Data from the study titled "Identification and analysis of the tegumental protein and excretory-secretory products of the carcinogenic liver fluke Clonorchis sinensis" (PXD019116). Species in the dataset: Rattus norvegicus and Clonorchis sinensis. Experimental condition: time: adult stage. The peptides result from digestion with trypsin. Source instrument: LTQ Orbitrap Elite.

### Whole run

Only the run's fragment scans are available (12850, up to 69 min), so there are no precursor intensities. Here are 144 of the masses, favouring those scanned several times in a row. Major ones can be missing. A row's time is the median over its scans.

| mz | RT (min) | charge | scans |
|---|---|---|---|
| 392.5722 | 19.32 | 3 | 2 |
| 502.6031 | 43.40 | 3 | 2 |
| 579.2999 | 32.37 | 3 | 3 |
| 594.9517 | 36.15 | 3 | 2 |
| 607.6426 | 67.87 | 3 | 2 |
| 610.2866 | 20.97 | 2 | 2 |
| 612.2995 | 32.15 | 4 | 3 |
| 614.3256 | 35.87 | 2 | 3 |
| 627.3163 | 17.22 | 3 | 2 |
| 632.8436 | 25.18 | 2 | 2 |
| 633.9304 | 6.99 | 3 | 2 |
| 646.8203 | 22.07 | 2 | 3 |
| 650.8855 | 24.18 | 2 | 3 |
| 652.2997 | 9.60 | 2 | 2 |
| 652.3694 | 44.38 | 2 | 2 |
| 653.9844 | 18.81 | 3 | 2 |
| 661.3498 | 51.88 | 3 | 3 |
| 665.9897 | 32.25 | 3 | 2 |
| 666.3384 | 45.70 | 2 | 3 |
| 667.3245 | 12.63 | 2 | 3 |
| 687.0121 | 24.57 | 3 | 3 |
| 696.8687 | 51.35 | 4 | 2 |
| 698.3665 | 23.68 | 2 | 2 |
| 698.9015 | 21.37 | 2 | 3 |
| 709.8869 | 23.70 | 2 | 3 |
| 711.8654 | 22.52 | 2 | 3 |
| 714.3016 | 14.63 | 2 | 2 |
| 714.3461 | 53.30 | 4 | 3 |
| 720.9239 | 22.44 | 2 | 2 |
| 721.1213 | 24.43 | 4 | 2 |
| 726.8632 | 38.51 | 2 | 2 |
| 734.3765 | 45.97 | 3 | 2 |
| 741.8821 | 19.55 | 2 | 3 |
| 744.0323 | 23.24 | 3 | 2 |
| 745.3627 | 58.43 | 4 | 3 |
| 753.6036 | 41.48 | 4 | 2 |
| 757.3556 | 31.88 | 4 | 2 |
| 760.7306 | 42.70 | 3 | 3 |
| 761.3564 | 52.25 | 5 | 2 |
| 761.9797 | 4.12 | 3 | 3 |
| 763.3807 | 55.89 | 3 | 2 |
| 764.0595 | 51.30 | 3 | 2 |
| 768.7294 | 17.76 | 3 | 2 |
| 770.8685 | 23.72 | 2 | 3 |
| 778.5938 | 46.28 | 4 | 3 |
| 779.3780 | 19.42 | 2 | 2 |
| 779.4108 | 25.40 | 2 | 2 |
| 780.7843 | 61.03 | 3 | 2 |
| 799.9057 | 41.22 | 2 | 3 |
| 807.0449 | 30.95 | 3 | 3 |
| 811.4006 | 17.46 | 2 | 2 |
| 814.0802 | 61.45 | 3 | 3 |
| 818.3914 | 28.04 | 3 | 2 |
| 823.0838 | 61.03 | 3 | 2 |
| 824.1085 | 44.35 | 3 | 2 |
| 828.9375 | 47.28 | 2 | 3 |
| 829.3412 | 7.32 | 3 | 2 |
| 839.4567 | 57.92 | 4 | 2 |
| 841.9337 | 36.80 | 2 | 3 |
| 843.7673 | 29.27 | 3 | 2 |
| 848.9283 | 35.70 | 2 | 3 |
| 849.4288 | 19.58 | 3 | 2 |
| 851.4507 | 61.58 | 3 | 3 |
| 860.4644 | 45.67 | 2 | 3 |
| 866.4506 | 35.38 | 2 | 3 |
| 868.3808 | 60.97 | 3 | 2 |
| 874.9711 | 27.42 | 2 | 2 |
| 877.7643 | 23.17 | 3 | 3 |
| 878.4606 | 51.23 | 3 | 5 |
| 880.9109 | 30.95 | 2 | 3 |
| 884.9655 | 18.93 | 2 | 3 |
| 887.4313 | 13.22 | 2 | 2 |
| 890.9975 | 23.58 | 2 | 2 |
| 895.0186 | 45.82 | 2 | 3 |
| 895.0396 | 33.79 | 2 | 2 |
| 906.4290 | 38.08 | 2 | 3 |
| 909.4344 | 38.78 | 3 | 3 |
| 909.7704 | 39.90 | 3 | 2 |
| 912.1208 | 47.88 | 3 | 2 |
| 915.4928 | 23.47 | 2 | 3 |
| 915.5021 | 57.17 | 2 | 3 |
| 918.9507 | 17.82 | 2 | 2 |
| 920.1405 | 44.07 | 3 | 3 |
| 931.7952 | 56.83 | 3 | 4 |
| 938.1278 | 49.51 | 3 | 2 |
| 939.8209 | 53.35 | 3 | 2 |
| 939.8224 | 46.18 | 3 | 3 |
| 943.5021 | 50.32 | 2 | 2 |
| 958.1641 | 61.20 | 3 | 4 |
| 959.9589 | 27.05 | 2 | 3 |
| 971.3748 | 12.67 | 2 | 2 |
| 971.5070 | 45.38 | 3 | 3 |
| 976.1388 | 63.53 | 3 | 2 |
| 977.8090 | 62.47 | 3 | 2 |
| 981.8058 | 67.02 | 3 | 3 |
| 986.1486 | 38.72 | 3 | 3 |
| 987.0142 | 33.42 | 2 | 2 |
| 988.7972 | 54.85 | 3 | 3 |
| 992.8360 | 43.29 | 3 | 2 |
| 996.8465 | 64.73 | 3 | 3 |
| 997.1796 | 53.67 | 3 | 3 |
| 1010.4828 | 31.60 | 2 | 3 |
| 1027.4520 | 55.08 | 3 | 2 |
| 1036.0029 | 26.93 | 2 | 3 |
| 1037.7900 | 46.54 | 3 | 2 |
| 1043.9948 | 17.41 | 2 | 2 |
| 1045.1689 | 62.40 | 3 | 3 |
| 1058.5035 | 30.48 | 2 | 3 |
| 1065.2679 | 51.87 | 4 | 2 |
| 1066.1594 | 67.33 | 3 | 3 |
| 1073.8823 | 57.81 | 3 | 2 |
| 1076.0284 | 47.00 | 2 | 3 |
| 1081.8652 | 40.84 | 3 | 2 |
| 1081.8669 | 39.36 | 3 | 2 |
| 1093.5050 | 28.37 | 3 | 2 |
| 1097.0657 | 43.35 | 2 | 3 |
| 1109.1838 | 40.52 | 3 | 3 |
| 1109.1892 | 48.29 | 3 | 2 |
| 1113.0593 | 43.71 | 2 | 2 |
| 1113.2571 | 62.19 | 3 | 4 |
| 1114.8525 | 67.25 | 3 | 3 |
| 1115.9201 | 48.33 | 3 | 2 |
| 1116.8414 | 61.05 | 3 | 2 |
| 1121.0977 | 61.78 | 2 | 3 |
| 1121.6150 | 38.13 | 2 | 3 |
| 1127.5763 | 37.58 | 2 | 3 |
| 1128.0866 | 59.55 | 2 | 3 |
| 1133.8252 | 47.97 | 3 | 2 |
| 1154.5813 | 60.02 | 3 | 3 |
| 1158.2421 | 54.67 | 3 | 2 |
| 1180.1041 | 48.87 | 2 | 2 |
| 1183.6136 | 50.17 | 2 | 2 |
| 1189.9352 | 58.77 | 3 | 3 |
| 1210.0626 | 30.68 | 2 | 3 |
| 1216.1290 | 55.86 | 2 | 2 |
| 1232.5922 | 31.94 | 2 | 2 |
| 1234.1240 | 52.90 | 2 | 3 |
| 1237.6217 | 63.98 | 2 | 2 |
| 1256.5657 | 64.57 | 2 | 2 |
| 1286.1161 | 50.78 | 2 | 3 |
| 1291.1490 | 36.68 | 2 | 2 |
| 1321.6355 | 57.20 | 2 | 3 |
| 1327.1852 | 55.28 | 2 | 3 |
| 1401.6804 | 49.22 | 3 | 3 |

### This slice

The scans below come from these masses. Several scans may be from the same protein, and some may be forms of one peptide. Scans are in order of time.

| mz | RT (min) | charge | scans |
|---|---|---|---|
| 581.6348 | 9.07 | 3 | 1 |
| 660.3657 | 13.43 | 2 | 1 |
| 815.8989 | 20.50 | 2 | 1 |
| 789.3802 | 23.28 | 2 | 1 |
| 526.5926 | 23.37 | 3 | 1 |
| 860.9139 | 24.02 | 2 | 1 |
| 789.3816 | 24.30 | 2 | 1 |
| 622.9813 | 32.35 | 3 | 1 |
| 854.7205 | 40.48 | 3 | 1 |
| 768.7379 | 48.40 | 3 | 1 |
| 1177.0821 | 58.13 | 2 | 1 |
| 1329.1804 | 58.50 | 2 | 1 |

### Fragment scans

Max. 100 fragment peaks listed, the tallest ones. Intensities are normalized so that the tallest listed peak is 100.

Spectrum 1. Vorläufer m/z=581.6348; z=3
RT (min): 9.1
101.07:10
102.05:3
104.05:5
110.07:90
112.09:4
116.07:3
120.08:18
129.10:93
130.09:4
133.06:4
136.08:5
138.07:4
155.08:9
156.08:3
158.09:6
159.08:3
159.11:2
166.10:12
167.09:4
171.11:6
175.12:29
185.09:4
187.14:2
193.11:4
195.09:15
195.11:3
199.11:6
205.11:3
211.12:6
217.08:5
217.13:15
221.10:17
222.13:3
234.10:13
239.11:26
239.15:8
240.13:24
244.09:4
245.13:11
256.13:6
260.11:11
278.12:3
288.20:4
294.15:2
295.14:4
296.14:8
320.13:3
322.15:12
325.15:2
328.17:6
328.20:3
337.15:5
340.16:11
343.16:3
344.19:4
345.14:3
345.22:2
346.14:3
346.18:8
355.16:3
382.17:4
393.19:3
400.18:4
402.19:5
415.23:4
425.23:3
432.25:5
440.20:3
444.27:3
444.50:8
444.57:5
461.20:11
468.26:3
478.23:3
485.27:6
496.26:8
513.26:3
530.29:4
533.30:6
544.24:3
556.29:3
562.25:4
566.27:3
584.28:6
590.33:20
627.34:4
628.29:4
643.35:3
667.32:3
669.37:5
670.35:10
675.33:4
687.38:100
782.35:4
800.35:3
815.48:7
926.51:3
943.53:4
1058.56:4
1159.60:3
Peak labels: 175.12 y1 +R | 288.20 y2 +L | 345.22 y3 +G | 432.25 y4 +S | 533.30 y5 +T | 590.33 y6 +G | 687.38 y7 +P | 344.19 y7(2+) | 815.48 y8 +K | 943.53 y9 +Q | 1058.56 y10 +D | 1159.60 y11 +T | 239.11 b2 +HT | 340.16 b3 +T | 584.28 b5 +PF | 800.35 b7 +TD | 158.09 y1-17 | 328.20 y3-17 | 415.23 y4-17 | 669.37 y7-18 | 670.35 y7-17 | 926.51 y9-17 | 221.10 b2-18 | 322.15 b3-18 | 566.27 b5-18 | 667.32 b6-18 | 782.35 b7-18 | 211.12 a2 | 556.29 a5 | 155.08 int. PG | 159.08 int. GT | 171.11 int. GL | 199.11 int. TP | 217.08 int. TD | 217.13 int. PF-28 | 244.09 int. DQ | 245.13 int. PF | 256.13 int. PGT | 328.17 int. TPF-18 | 343.16 int. PGTS | 345.14 int. TDQ | 346.18 int. TPF | 400.18 int. PGTSG | 461.20 int. PFTD | 513.26 int. PGTSGL | 101.07 imm Q | 110.07 imm H | 112.09 imm R-17 | 120.08 imm F
Putative IDs:
* HTTPFTDQKPGTSGLR: secure, 99%
Protein: phosphoglucomutase (alpha-D-glucose-1,6-bisphosphate-dependent) (CLF_110217, G7YTA1)

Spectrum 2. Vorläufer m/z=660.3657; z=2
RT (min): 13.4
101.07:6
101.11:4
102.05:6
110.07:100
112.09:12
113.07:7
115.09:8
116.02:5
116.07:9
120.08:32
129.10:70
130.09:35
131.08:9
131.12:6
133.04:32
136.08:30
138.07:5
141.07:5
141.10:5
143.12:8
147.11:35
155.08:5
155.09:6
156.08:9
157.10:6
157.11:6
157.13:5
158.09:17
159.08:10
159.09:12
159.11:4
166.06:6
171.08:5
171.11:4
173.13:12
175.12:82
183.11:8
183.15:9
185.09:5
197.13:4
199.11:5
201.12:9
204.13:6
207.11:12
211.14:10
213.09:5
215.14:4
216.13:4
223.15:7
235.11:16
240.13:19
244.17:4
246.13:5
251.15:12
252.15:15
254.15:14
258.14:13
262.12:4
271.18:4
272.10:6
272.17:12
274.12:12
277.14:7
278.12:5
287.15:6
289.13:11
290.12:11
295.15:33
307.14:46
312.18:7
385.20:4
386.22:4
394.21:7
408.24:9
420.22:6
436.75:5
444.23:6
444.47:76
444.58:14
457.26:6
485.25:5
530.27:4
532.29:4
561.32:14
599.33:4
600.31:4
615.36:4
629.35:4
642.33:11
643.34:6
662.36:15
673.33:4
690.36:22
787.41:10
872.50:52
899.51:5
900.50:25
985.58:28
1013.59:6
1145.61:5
Peak labels: 147.11 y1 +K | 307.14 y2 +C[Carbamidomethyl] | 420.22 y3 +I | 159.08 b2 +GT | 258.14 b3 +V | 561.32 b5 +FR | 690.36 b6 +E | 787.41 b7 +P | 394.21 b7(2+) | 900.50 b8 +I | 1013.59 b9 +I | 129.10 y1-18 | 130.09 y1-17 | 289.13 y2-18 | 290.12 y2-17 | 141.07 b2-18 | 240.13 b3-18 | 673.33 b6-17 | 385.20 b7-18(2+) | 131.08 a2 | 662.36 a6 | 872.50 a8 | 985.58 a9 | 530.27 int. FREP | 532.29 int. VFRE | 101.11 imm K | 102.05 imm E | 112.09 imm R-17 | 120.08 imm F | 133.04 imm C(cam)
Putative IDs:
* GTVFREPIIC[Carbamidomethyl]K: secure, 99%
Protein: Isocitrate dehydrogenase [NADP] (CSKR_109519, A0A8T1MVY3)

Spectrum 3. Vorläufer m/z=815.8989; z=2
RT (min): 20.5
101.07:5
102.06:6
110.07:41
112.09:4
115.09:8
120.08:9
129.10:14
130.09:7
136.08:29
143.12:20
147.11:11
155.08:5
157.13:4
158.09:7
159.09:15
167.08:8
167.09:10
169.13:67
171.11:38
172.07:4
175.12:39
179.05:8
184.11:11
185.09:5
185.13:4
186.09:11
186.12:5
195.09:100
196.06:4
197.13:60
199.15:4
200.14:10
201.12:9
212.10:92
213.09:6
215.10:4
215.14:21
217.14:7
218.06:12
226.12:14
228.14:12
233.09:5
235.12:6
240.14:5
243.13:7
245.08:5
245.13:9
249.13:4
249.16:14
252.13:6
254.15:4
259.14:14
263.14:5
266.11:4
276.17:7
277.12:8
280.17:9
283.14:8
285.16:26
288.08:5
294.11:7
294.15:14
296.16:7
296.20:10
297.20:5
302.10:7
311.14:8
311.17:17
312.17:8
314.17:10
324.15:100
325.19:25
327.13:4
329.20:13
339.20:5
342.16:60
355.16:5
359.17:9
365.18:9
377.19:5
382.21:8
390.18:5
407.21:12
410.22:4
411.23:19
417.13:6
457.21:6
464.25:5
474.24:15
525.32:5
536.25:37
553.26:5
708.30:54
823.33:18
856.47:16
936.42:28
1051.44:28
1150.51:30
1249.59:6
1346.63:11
Peak labels: 175.12 y1 +R | 276.17 y2 +T | 407.21 y3 +M | 536.25 y4 +E | 708.30 y6 +GD | 823.33 y7 +D | 936.42 y8 +I | 1051.44 y9 +D | 1150.51 y10 +V | 1249.59 y11 +V | 1346.63 y12 +P | 171.11 b2 +VA | 285.16 b3 +N | 382.21 b4 +P | 158.09 y1-17 | 259.14 y2-17 | 390.18 y3-17 | 365.18 b4-17 | 464.25 b5-17 | 143.12 a2 | 283.14 int. ANP | 288.08 int. DGD | 296.20 int. PVV | 302.10 int. GDE | 311.17 int. NPV | 411.23 int. PVVD | 417.13 int. DGDE | 102.06 imm E | 112.09 imm R-17
Putative IDs:
* VANPVVDIDGDEMTR: secure, 99%
Protein: Isocitrate dehydrogenase [NADP] (CSKR_109519, A0A8T1MVY3)

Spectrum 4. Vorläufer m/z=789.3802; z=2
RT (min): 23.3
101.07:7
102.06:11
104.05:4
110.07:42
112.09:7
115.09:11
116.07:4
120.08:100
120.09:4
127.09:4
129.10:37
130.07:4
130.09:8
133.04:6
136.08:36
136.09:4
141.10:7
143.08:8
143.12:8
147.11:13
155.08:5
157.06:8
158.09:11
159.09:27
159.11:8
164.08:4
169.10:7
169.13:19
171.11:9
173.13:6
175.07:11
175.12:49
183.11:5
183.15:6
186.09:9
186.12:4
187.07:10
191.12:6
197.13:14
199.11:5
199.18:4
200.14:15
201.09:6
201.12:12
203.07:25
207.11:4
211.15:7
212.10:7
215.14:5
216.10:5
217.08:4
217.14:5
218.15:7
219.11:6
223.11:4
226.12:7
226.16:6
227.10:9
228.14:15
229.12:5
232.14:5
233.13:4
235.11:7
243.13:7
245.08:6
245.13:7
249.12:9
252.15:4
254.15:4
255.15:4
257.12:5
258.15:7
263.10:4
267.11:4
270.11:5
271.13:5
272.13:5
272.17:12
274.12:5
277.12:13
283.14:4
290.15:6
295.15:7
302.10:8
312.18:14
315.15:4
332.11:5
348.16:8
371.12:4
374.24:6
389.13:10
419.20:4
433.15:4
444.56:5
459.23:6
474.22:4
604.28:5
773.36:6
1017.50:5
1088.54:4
Peak labels: 175.12 y1 +R | 312.18 y2 +H | 604.28 y4 +YE | 1017.50 y7 +NIW | 1088.54 y8 +A | 143.08 b2 +AA | 290.15 b3 +F | 419.20 b4 +E | 158.09 y1-17 | 295.15 y2-17 | 773.36 y5-17 | 115.09 a2 | 257.12 int. AAN | 272.13 int. EAA | 348.16 int. AFE | 102.06 imm E | 110.07 imm H | 112.09 imm R-17 | 120.08 imm F | 136.08 imm Y | 159.09 imm W
Putative IDs:
* AAFEAANIWYEHR: favoured, 75%
* SDEGIPVFDEDGVAK: outside chance, 10%
Protein: Isocitrate dehydrogenase [NADP] (CSKR_109519, A0A8T1MVY3), if the peptide is right

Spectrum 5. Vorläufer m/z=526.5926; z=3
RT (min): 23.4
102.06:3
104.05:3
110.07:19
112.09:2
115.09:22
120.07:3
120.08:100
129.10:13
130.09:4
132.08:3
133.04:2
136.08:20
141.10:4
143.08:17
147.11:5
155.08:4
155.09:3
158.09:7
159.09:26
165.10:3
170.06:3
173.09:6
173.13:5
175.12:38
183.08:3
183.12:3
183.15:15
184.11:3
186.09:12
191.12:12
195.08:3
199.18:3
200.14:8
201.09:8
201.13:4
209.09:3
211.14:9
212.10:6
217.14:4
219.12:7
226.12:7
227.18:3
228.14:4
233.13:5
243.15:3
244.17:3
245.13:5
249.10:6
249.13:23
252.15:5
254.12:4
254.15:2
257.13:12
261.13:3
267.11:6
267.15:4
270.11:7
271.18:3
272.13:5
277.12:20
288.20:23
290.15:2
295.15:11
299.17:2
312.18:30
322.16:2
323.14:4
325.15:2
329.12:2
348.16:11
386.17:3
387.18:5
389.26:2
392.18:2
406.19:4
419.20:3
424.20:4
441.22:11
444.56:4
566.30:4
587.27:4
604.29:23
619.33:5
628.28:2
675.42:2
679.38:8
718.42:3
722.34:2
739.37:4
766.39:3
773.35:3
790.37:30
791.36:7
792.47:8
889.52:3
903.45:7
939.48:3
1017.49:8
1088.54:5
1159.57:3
Peak labels: 175.12 y1 +R | 312.18 y2 +H | 441.22 y3 +E | 604.29 y4 +Y | 790.37 y5 +W | 903.45 y6 +I | 1017.49 y7 +N | 1088.54 y8 +A | 1159.57 y9 +A | 143.08 b2 +AA | 290.15 b3 +F | 419.20 b4 +E | 158.09 y1-17 | 295.15 y2-17 | 424.20 y3-17 | 587.27 y4-17 | 773.35 y5-17 | 387.18 y5-17(2+) | 115.09 a2 | 173.09 int. EA-28 | 183.08 int. EA-18 | 186.09 int. AN | 191.12 int. AF-28 | 200.14 int. NI-28 | 201.09 int. EA | 219.12 int. AF | 228.14 int. NI | 249.10 int. EH-18 | 249.13 int. FE-28 | 254.12 int. EAA-18 | 257.13 int. AAN | 267.11 int. EH | 272.13 int. EAA | 277.12 int. FE | 299.17 int. ANI | 348.16 int. AFE | 386.17 int. EAAN | 102.06 imm E | 110.07 imm H | 112.09 imm R-17 | 120.08 imm F | 136.08 imm Y | 159.09 imm W
Putative IDs:
* AAFEAANIWYEHR: secure, 99%
Protein: Isocitrate dehydrogenase [NADP] (CSKR_109519, A0A8T1MVY3)

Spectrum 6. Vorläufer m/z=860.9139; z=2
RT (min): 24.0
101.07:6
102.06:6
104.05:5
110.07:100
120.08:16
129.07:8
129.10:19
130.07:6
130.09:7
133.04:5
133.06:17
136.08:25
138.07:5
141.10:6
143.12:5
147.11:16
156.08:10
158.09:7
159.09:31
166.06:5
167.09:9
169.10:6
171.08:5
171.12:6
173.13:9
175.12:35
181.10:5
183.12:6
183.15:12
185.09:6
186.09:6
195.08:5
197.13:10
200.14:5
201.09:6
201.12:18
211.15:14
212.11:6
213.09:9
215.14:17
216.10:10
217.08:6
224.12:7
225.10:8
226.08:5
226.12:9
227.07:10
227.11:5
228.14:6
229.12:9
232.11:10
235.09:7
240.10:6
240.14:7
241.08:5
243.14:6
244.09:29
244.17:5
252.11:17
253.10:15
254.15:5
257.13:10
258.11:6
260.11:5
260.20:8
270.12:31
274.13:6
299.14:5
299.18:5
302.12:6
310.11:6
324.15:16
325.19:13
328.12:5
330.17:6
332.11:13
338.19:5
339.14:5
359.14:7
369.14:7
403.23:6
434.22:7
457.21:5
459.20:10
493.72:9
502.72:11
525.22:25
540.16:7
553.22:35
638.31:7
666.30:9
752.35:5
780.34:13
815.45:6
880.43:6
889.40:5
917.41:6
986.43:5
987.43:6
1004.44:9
Peak labels: 147.11 y1 +K | 260.20 y2 +I | 815.45 y8 | 244.09 b2 +DQ | 129.10 y1-18 | 130.09 y1-17 | 226.08 b2-18 | 227.07 b2-17 | 328.12 b3-17 | 987.43 b9-18 | 216.10 a2 | 101.07 imm Q | 102.06 imm E | 104.05 imm M
Putative IDs:
* DQTDDMVTVEAANAIK: probable, 90%
Protein: Isocitrate dehydrogenase [NADP] (CSKR_109519, A0A8T1MVY3)

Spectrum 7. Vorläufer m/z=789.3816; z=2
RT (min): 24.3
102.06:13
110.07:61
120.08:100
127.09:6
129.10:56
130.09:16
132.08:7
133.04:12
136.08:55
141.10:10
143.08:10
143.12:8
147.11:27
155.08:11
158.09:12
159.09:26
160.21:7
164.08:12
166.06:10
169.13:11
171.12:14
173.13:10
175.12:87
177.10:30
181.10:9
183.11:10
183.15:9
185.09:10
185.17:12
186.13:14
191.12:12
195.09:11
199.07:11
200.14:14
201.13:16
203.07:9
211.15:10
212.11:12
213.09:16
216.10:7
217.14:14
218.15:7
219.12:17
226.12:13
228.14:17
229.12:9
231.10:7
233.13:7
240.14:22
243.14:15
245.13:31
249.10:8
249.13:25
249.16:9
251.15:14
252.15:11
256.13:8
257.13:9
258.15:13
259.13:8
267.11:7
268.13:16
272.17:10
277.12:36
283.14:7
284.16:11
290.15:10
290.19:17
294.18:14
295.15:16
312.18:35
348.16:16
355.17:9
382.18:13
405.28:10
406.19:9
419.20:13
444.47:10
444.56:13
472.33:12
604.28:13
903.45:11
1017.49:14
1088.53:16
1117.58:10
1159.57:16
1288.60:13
Same neutral mass as scan 5, in a different charge state. Shared peaks include that scan's b4, y1, y2, y4, y6, y7, y8 and y9.
Peak labels: 175.12 y1 +R | 312.18 y2 +H | 604.28 y4 +YE | 903.45 y6 +IW | 1017.49 y7 +N | 1088.53 y8 +A | 1159.57 y9 +A | 1288.60 y10 +E | 143.08 b2 +AA | 290.15 b3 +F | 419.20 b4 +E | 158.09 y1-17 | 295.15 y2-17 | 257.13 int. AAN | 348.16 int. AFE | 102.06 imm E | 110.07 imm H | 120.08 imm F | 136.08 imm Y | 159.09 imm W
Putative IDs:
* AAFEAANIWYEHR: secure, 99%
Protein: Isocitrate dehydrogenase [NADP] (CSKR_109519, A0A8T1MVY3)

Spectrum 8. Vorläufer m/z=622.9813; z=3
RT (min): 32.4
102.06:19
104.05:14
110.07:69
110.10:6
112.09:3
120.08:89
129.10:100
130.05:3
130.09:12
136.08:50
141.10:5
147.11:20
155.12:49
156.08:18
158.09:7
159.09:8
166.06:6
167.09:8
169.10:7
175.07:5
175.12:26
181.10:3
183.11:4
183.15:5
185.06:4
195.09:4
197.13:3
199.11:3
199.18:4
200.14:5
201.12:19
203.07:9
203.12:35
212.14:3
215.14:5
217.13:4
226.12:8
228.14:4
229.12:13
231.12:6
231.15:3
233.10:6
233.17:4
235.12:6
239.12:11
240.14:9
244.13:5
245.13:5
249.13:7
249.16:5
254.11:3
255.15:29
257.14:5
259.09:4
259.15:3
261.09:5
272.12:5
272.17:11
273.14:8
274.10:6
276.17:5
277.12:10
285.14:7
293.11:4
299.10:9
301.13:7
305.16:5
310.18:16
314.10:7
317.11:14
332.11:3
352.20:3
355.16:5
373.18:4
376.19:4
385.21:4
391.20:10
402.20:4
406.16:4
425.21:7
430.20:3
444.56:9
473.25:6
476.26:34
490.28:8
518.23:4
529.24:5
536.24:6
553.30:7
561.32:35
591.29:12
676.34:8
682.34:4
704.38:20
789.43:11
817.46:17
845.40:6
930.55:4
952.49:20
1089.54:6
Peak labels: 147.11 y1 +K | 310.18 y2 +Y | 425.21 y3 +D | 553.30 y4 +K | 682.34 y5 +E | 845.40 y6 +Y | 276.17 b2 +FK | 391.20 b3 +D | 129.10 y1-18 | 130.09 y1-17 | 259.15 b2-17 | 244.13 b4-17(2+) | 355.16 int. EKD-18 | 373.18 int. EKD | 406.16 int. FEE | 102.06 imm E | 120.08 imm F | 136.08 imm Y
Putative IDs:
* FKDIFEEIYEKDYK: probable, 95%
Protein: Isocitrate dehydrogenase [NADP] (CSKR_109519, A0A8T1MVY3)
Probably co-isolated: DSNLLLDGFPR (2+), giving 175.12 y1 | 203.07 b2 | 272.17 y2 | 317.11 b3 | 430.20 b4 | 476.26 y4 | 591.29 y5 | 704.38 y6 | 817.46 y7 | 930.55 y8

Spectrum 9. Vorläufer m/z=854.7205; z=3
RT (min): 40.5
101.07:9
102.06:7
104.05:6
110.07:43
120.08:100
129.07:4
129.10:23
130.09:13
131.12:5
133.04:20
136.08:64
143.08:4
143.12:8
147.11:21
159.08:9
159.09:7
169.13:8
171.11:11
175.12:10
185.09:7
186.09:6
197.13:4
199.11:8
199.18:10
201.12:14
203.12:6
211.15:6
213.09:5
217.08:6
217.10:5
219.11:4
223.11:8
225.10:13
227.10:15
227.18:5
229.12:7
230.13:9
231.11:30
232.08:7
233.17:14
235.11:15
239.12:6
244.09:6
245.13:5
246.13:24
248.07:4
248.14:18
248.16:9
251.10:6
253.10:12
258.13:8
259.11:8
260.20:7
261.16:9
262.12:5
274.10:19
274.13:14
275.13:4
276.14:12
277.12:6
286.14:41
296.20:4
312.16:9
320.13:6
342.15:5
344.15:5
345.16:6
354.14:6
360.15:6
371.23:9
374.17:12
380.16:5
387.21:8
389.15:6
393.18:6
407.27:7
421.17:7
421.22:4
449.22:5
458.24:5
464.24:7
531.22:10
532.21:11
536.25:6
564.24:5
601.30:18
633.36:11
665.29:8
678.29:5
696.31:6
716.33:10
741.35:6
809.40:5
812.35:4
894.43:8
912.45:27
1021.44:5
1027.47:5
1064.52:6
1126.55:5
Peak labels: 147.11 y1 +K | 248.16 y2 +T | 464.24 y4 +SE | 601.30 y5 +H | 716.33 y6 +D | 912.45 y8 +PV | 1027.47 y9 +D | 1126.55 y10 +V | 276.14 b2 +QF | 809.40 b7 | 129.10 y1-18 | 130.09 y1-17 | 894.43 y8-18 | 258.13 b2-18 | 259.11 b2-17 | 360.15 b3-17 | 531.22 b5-18 | 532.21 b5-17 | 678.29 b6-18 | 1021.44 b9-18 | 101.07 a1 | 248.14 a2 | 312.16 int. VDP | 320.13 int. GDF | 344.15 int. IDD | 354.14 int. HSE | 421.17 int. FTGD | 449.22 int. PVDH | 536.25 int. PVDHS | 665.29 int. PVDHSE | 102.06 imm E | 110.07 imm H | 120.08 imm F | 136.08 imm Y
Putative IDs:
* QFTGDFIDDFSYVDPVDHSETK: probable, 90%
Protein: phosphoglucomutase (alpha-D-glucose-1,6-bisphosphate-dependent) (CLF_110217, G7YTA1)

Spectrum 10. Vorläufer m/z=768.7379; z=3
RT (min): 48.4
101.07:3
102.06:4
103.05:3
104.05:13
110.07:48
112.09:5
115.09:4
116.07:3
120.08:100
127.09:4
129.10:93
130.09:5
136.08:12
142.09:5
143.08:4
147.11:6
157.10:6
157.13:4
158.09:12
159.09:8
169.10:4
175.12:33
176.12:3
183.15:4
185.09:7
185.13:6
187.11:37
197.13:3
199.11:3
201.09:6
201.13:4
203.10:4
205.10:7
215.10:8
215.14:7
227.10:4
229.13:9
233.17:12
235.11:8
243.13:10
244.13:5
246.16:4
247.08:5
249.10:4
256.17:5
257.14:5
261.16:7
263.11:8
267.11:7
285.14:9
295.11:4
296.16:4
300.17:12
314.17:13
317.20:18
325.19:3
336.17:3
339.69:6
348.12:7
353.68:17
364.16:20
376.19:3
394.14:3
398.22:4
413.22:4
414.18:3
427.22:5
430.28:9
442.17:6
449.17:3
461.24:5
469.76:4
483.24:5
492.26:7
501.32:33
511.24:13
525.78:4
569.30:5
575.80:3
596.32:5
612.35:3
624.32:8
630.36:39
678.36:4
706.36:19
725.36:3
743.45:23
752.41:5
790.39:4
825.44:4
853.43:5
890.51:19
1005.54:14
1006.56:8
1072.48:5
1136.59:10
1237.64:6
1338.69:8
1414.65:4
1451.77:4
Peak labels: 175.12 y1 +R | 246.16 y2 +A | 317.20 y3 +A | 430.28 y4 +I | 501.32 y5 +A | 630.36 y6 +E | 743.45 y7 +L | 890.51 y8 +F | 1005.54 y9 +D | 1136.59 y10 +M | 1237.64 y11 +T | 1338.69 y12 +T | 1451.77 y13 +L | 215.10 b2 +DV | 569.30 b5 +KPE | 706.36 b6 +H | 353.68 b6(2+) | 853.43 b7 +F | 427.22 b7(2+) | 158.09 y1-17 | 229.13 y2-17 | 300.17 y3-17 | 612.35 y6-18 | 325.19 b3-18 | 525.78 b9-17(2+) | 575.80 b10-18(2+) | 187.11 a2 | 678.36 a6 | 825.44 a7 | 115.09 int. AA-28 | 143.08 int. AA | 157.13 int. AI-28 | 185.09 int. TT-18 | 185.13 int. AI | 197.13 int. LT-18 | 199.11 int. PE-28 | 201.09 int. EA | 203.10 int. TT | 215.14 int. LT | 227.10 int. PE | 233.17 int. FL-28 | 235.11 int. DF-28 | 243.13 int. LE | 247.08 int. MD | 249.10 int. EH-18 | 256.17 int. AIA | 257.14 int. HF-28 | 261.16 int. FL | 263.11 int. DF | 267.11 int. EH | 285.14 int. HF | 296.16 int. LEA-18 | 314.17 int. LEA | 348.12 int. TMD | 364.16 int. PEH | 376.19 int. DFL | 394.14 int. MDF | 398.22 int. HFL | 414.18 int. EHF | 449.17 int. TTMD | 461.24 int. FLEA | 492.26 int. KPEH | 511.24 int. PEHF | 624.32 int. PEHFL | 725.36 int. PEHFLT | 102.06 imm E | 104.05 imm M | 110.07 imm H | 112.09 imm R-17 | 120.08 imm F
Putative IDs:
* DVKPEHFLTTMDFLEAIAAR: secure, 99%
Protein: Isocitrate dehydrogenase [NADP] (CSKR_109519, A0A8T1MVY3)

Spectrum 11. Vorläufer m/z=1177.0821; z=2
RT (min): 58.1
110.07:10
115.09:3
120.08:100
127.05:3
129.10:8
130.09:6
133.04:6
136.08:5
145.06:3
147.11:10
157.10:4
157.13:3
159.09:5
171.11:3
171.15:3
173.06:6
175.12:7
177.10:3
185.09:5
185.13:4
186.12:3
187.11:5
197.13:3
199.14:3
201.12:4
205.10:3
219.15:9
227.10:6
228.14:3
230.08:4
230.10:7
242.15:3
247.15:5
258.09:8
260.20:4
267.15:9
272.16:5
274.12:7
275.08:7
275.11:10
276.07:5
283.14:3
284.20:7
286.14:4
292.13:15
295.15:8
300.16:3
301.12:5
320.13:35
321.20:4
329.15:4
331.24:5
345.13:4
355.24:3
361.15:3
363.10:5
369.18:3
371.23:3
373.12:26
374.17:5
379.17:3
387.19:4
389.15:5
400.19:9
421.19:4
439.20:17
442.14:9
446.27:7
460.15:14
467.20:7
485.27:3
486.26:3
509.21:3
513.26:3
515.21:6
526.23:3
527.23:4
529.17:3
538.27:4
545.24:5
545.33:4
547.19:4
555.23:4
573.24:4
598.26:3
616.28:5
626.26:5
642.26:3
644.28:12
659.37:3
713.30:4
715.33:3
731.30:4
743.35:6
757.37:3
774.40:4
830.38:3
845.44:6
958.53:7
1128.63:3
Peak labels: 147.11 y1 +K | 260.20 y2 +I | 331.24 y3 +A | 446.27 y4 +D | 545.33 y5 +V | 659.37 y6 +N | 774.40 y7 +D | 845.44 y8 +A | 958.53 y9 +I | 1128.63 y11 +AV | 173.06 b2 +N[Deamidated]G | 320.13 b3 +F | 467.20 b4 +F | 129.10 y1-18 | 130.09 y1-17 | 145.06 a2 | 292.13 a3 | 439.20 a4 | 272.16 int. SLA | 284.20 int. LAV | 286.14 int. VDA | 300.16 int. IAD | 301.12 int. ADN | 329.15 int. DNV | 345.13 int. SPC[Carbamidomethyl] | 355.24 int. AVIA | 363.10 int. C[Carbamidomethyl]DS | 371.23 int. SLAV | 373.12 int. PC[Carbamidomethyl]D | 387.19 int. DSLA | 400.19 int. ADNV | 460.15 int. SPC[Carbamidomethyl]D | 573.24 int. PC[Carbamidomethyl]DSL | 644.28 int. PC[Carbamidomethyl]DSLA | 120.08 imm F | 133.04 imm C(cam)
Putative IDs:
* N[Deamidated]GFFVSPC[Carbamidomethyl]DSLAVIADNVDAIK: secure, 98%
Protein: phosphoglucomutase (alpha-D-glucose-1,6-bisphosphate-dependent) (CLF_110217, G7YTA1)

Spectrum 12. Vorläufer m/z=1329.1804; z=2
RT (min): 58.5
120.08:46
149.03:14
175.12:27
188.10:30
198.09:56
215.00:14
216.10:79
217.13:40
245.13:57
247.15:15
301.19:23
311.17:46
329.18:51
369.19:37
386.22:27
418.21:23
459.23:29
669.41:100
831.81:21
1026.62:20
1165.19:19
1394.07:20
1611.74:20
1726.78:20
Peak labels: 175.12 y1 +R | 386.22 y3 +PN | 669.41 y6 +LGL | 216.10 b2 +NT | 329.18 b3 +L | 369.19 y3-17 | 198.09 b2-18 | 311.17 b3-18 | 188.10 a2 | 301.19 a3 | 217.13 int. FP-28 | 245.13 int. FP | 247.15 int. FV | 459.23 int. PFVD | 120.08 imm F
Putative IDs:
* NTLIFPFVDVQC[Carbamidomethyl]EYFDLGLPNR: probable, 90%
Protein: Isocitrate dehydrogenase [NADP] (CSKR_109519, A0A8T1MVY3)

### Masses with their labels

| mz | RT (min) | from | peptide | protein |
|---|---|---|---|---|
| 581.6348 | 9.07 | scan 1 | HTTPFTDQKPGTSGLR | phosphoglucomutase (alpha-D-glucose-1,6-bisphosphate-dependent) (G7YTA1) |
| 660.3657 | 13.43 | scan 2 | GTVFREPIIC[Carbamidomethyl]K | Isocitrate dehydrogenase [NADP] (A0A8T1MVY3) |
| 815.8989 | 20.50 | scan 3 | VANPVVDIDGDEMTR | Isocitrate dehydrogenase [NADP] (A0A8T1MVY3) |
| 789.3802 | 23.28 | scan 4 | AAFEAANIWYEHR (uncertain) | Isocitrate dehydrogenase [NADP] (A0A8T1MVY3), if the peptide is right |
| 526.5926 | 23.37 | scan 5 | AAFEAANIWYEHR | Isocitrate dehydrogenase [NADP] (A0A8T1MVY3) |
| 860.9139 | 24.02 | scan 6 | DQTDDMVTVEAANAIK | Isocitrate dehydrogenase [NADP] (A0A8T1MVY3) |
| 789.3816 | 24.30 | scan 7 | AAFEAANIWYEHR | Isocitrate dehydrogenase [NADP] (A0A8T1MVY3) |
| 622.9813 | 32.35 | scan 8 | FKDIFEEIYEKDYK | Isocitrate dehydrogenase [NADP] (A0A8T1MVY3) |
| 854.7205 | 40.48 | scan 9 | QFTGDFIDDFSYVDPVDHSETK | phosphoglucomutase (alpha-D-glucose-1,6-bisphosphate-dependent) (G7YTA1) |
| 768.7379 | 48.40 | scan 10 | DVKPEHFLTTMDFLEAIAAR | Isocitrate dehydrogenase [NADP] (A0A8T1MVY3) |
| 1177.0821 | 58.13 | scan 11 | N[Deamidated]GFFVSPC[Carbamidomethyl]DSLAVIADNVDAIK | phosphoglucomutase (alpha-D-glucose-1,6-bisphosphate-dependent) (G7YTA1) |
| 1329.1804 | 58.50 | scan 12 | NTLIFPFVDVQC[Carbamidomethyl]EYFDLGLPNR | Isocitrate dehydrogenase [NADP] (A0A8T1MVY3) |

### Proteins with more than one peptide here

- Scans 1, 9 and 11: 3 peptides of phosphoglucomutase (alpha-D-glucose-1,6-bisphosphate-dependent) (CLF_110217, G7YTA1). These scans cover residues 178-193, 477-498 and 647-668 of its 744 residues.
- Scans 2, 3, 5, 6, 7, 8, 10 and 12: 7 peptides of Isocitrate dehydrogenase [NADP] (CSKR_109519, A0A8T1MVY3). These scans cover residues 45-59, 67-104, 144-154, 262-288 and 424-443 of its 451 residues. Scan 4 may belong here too.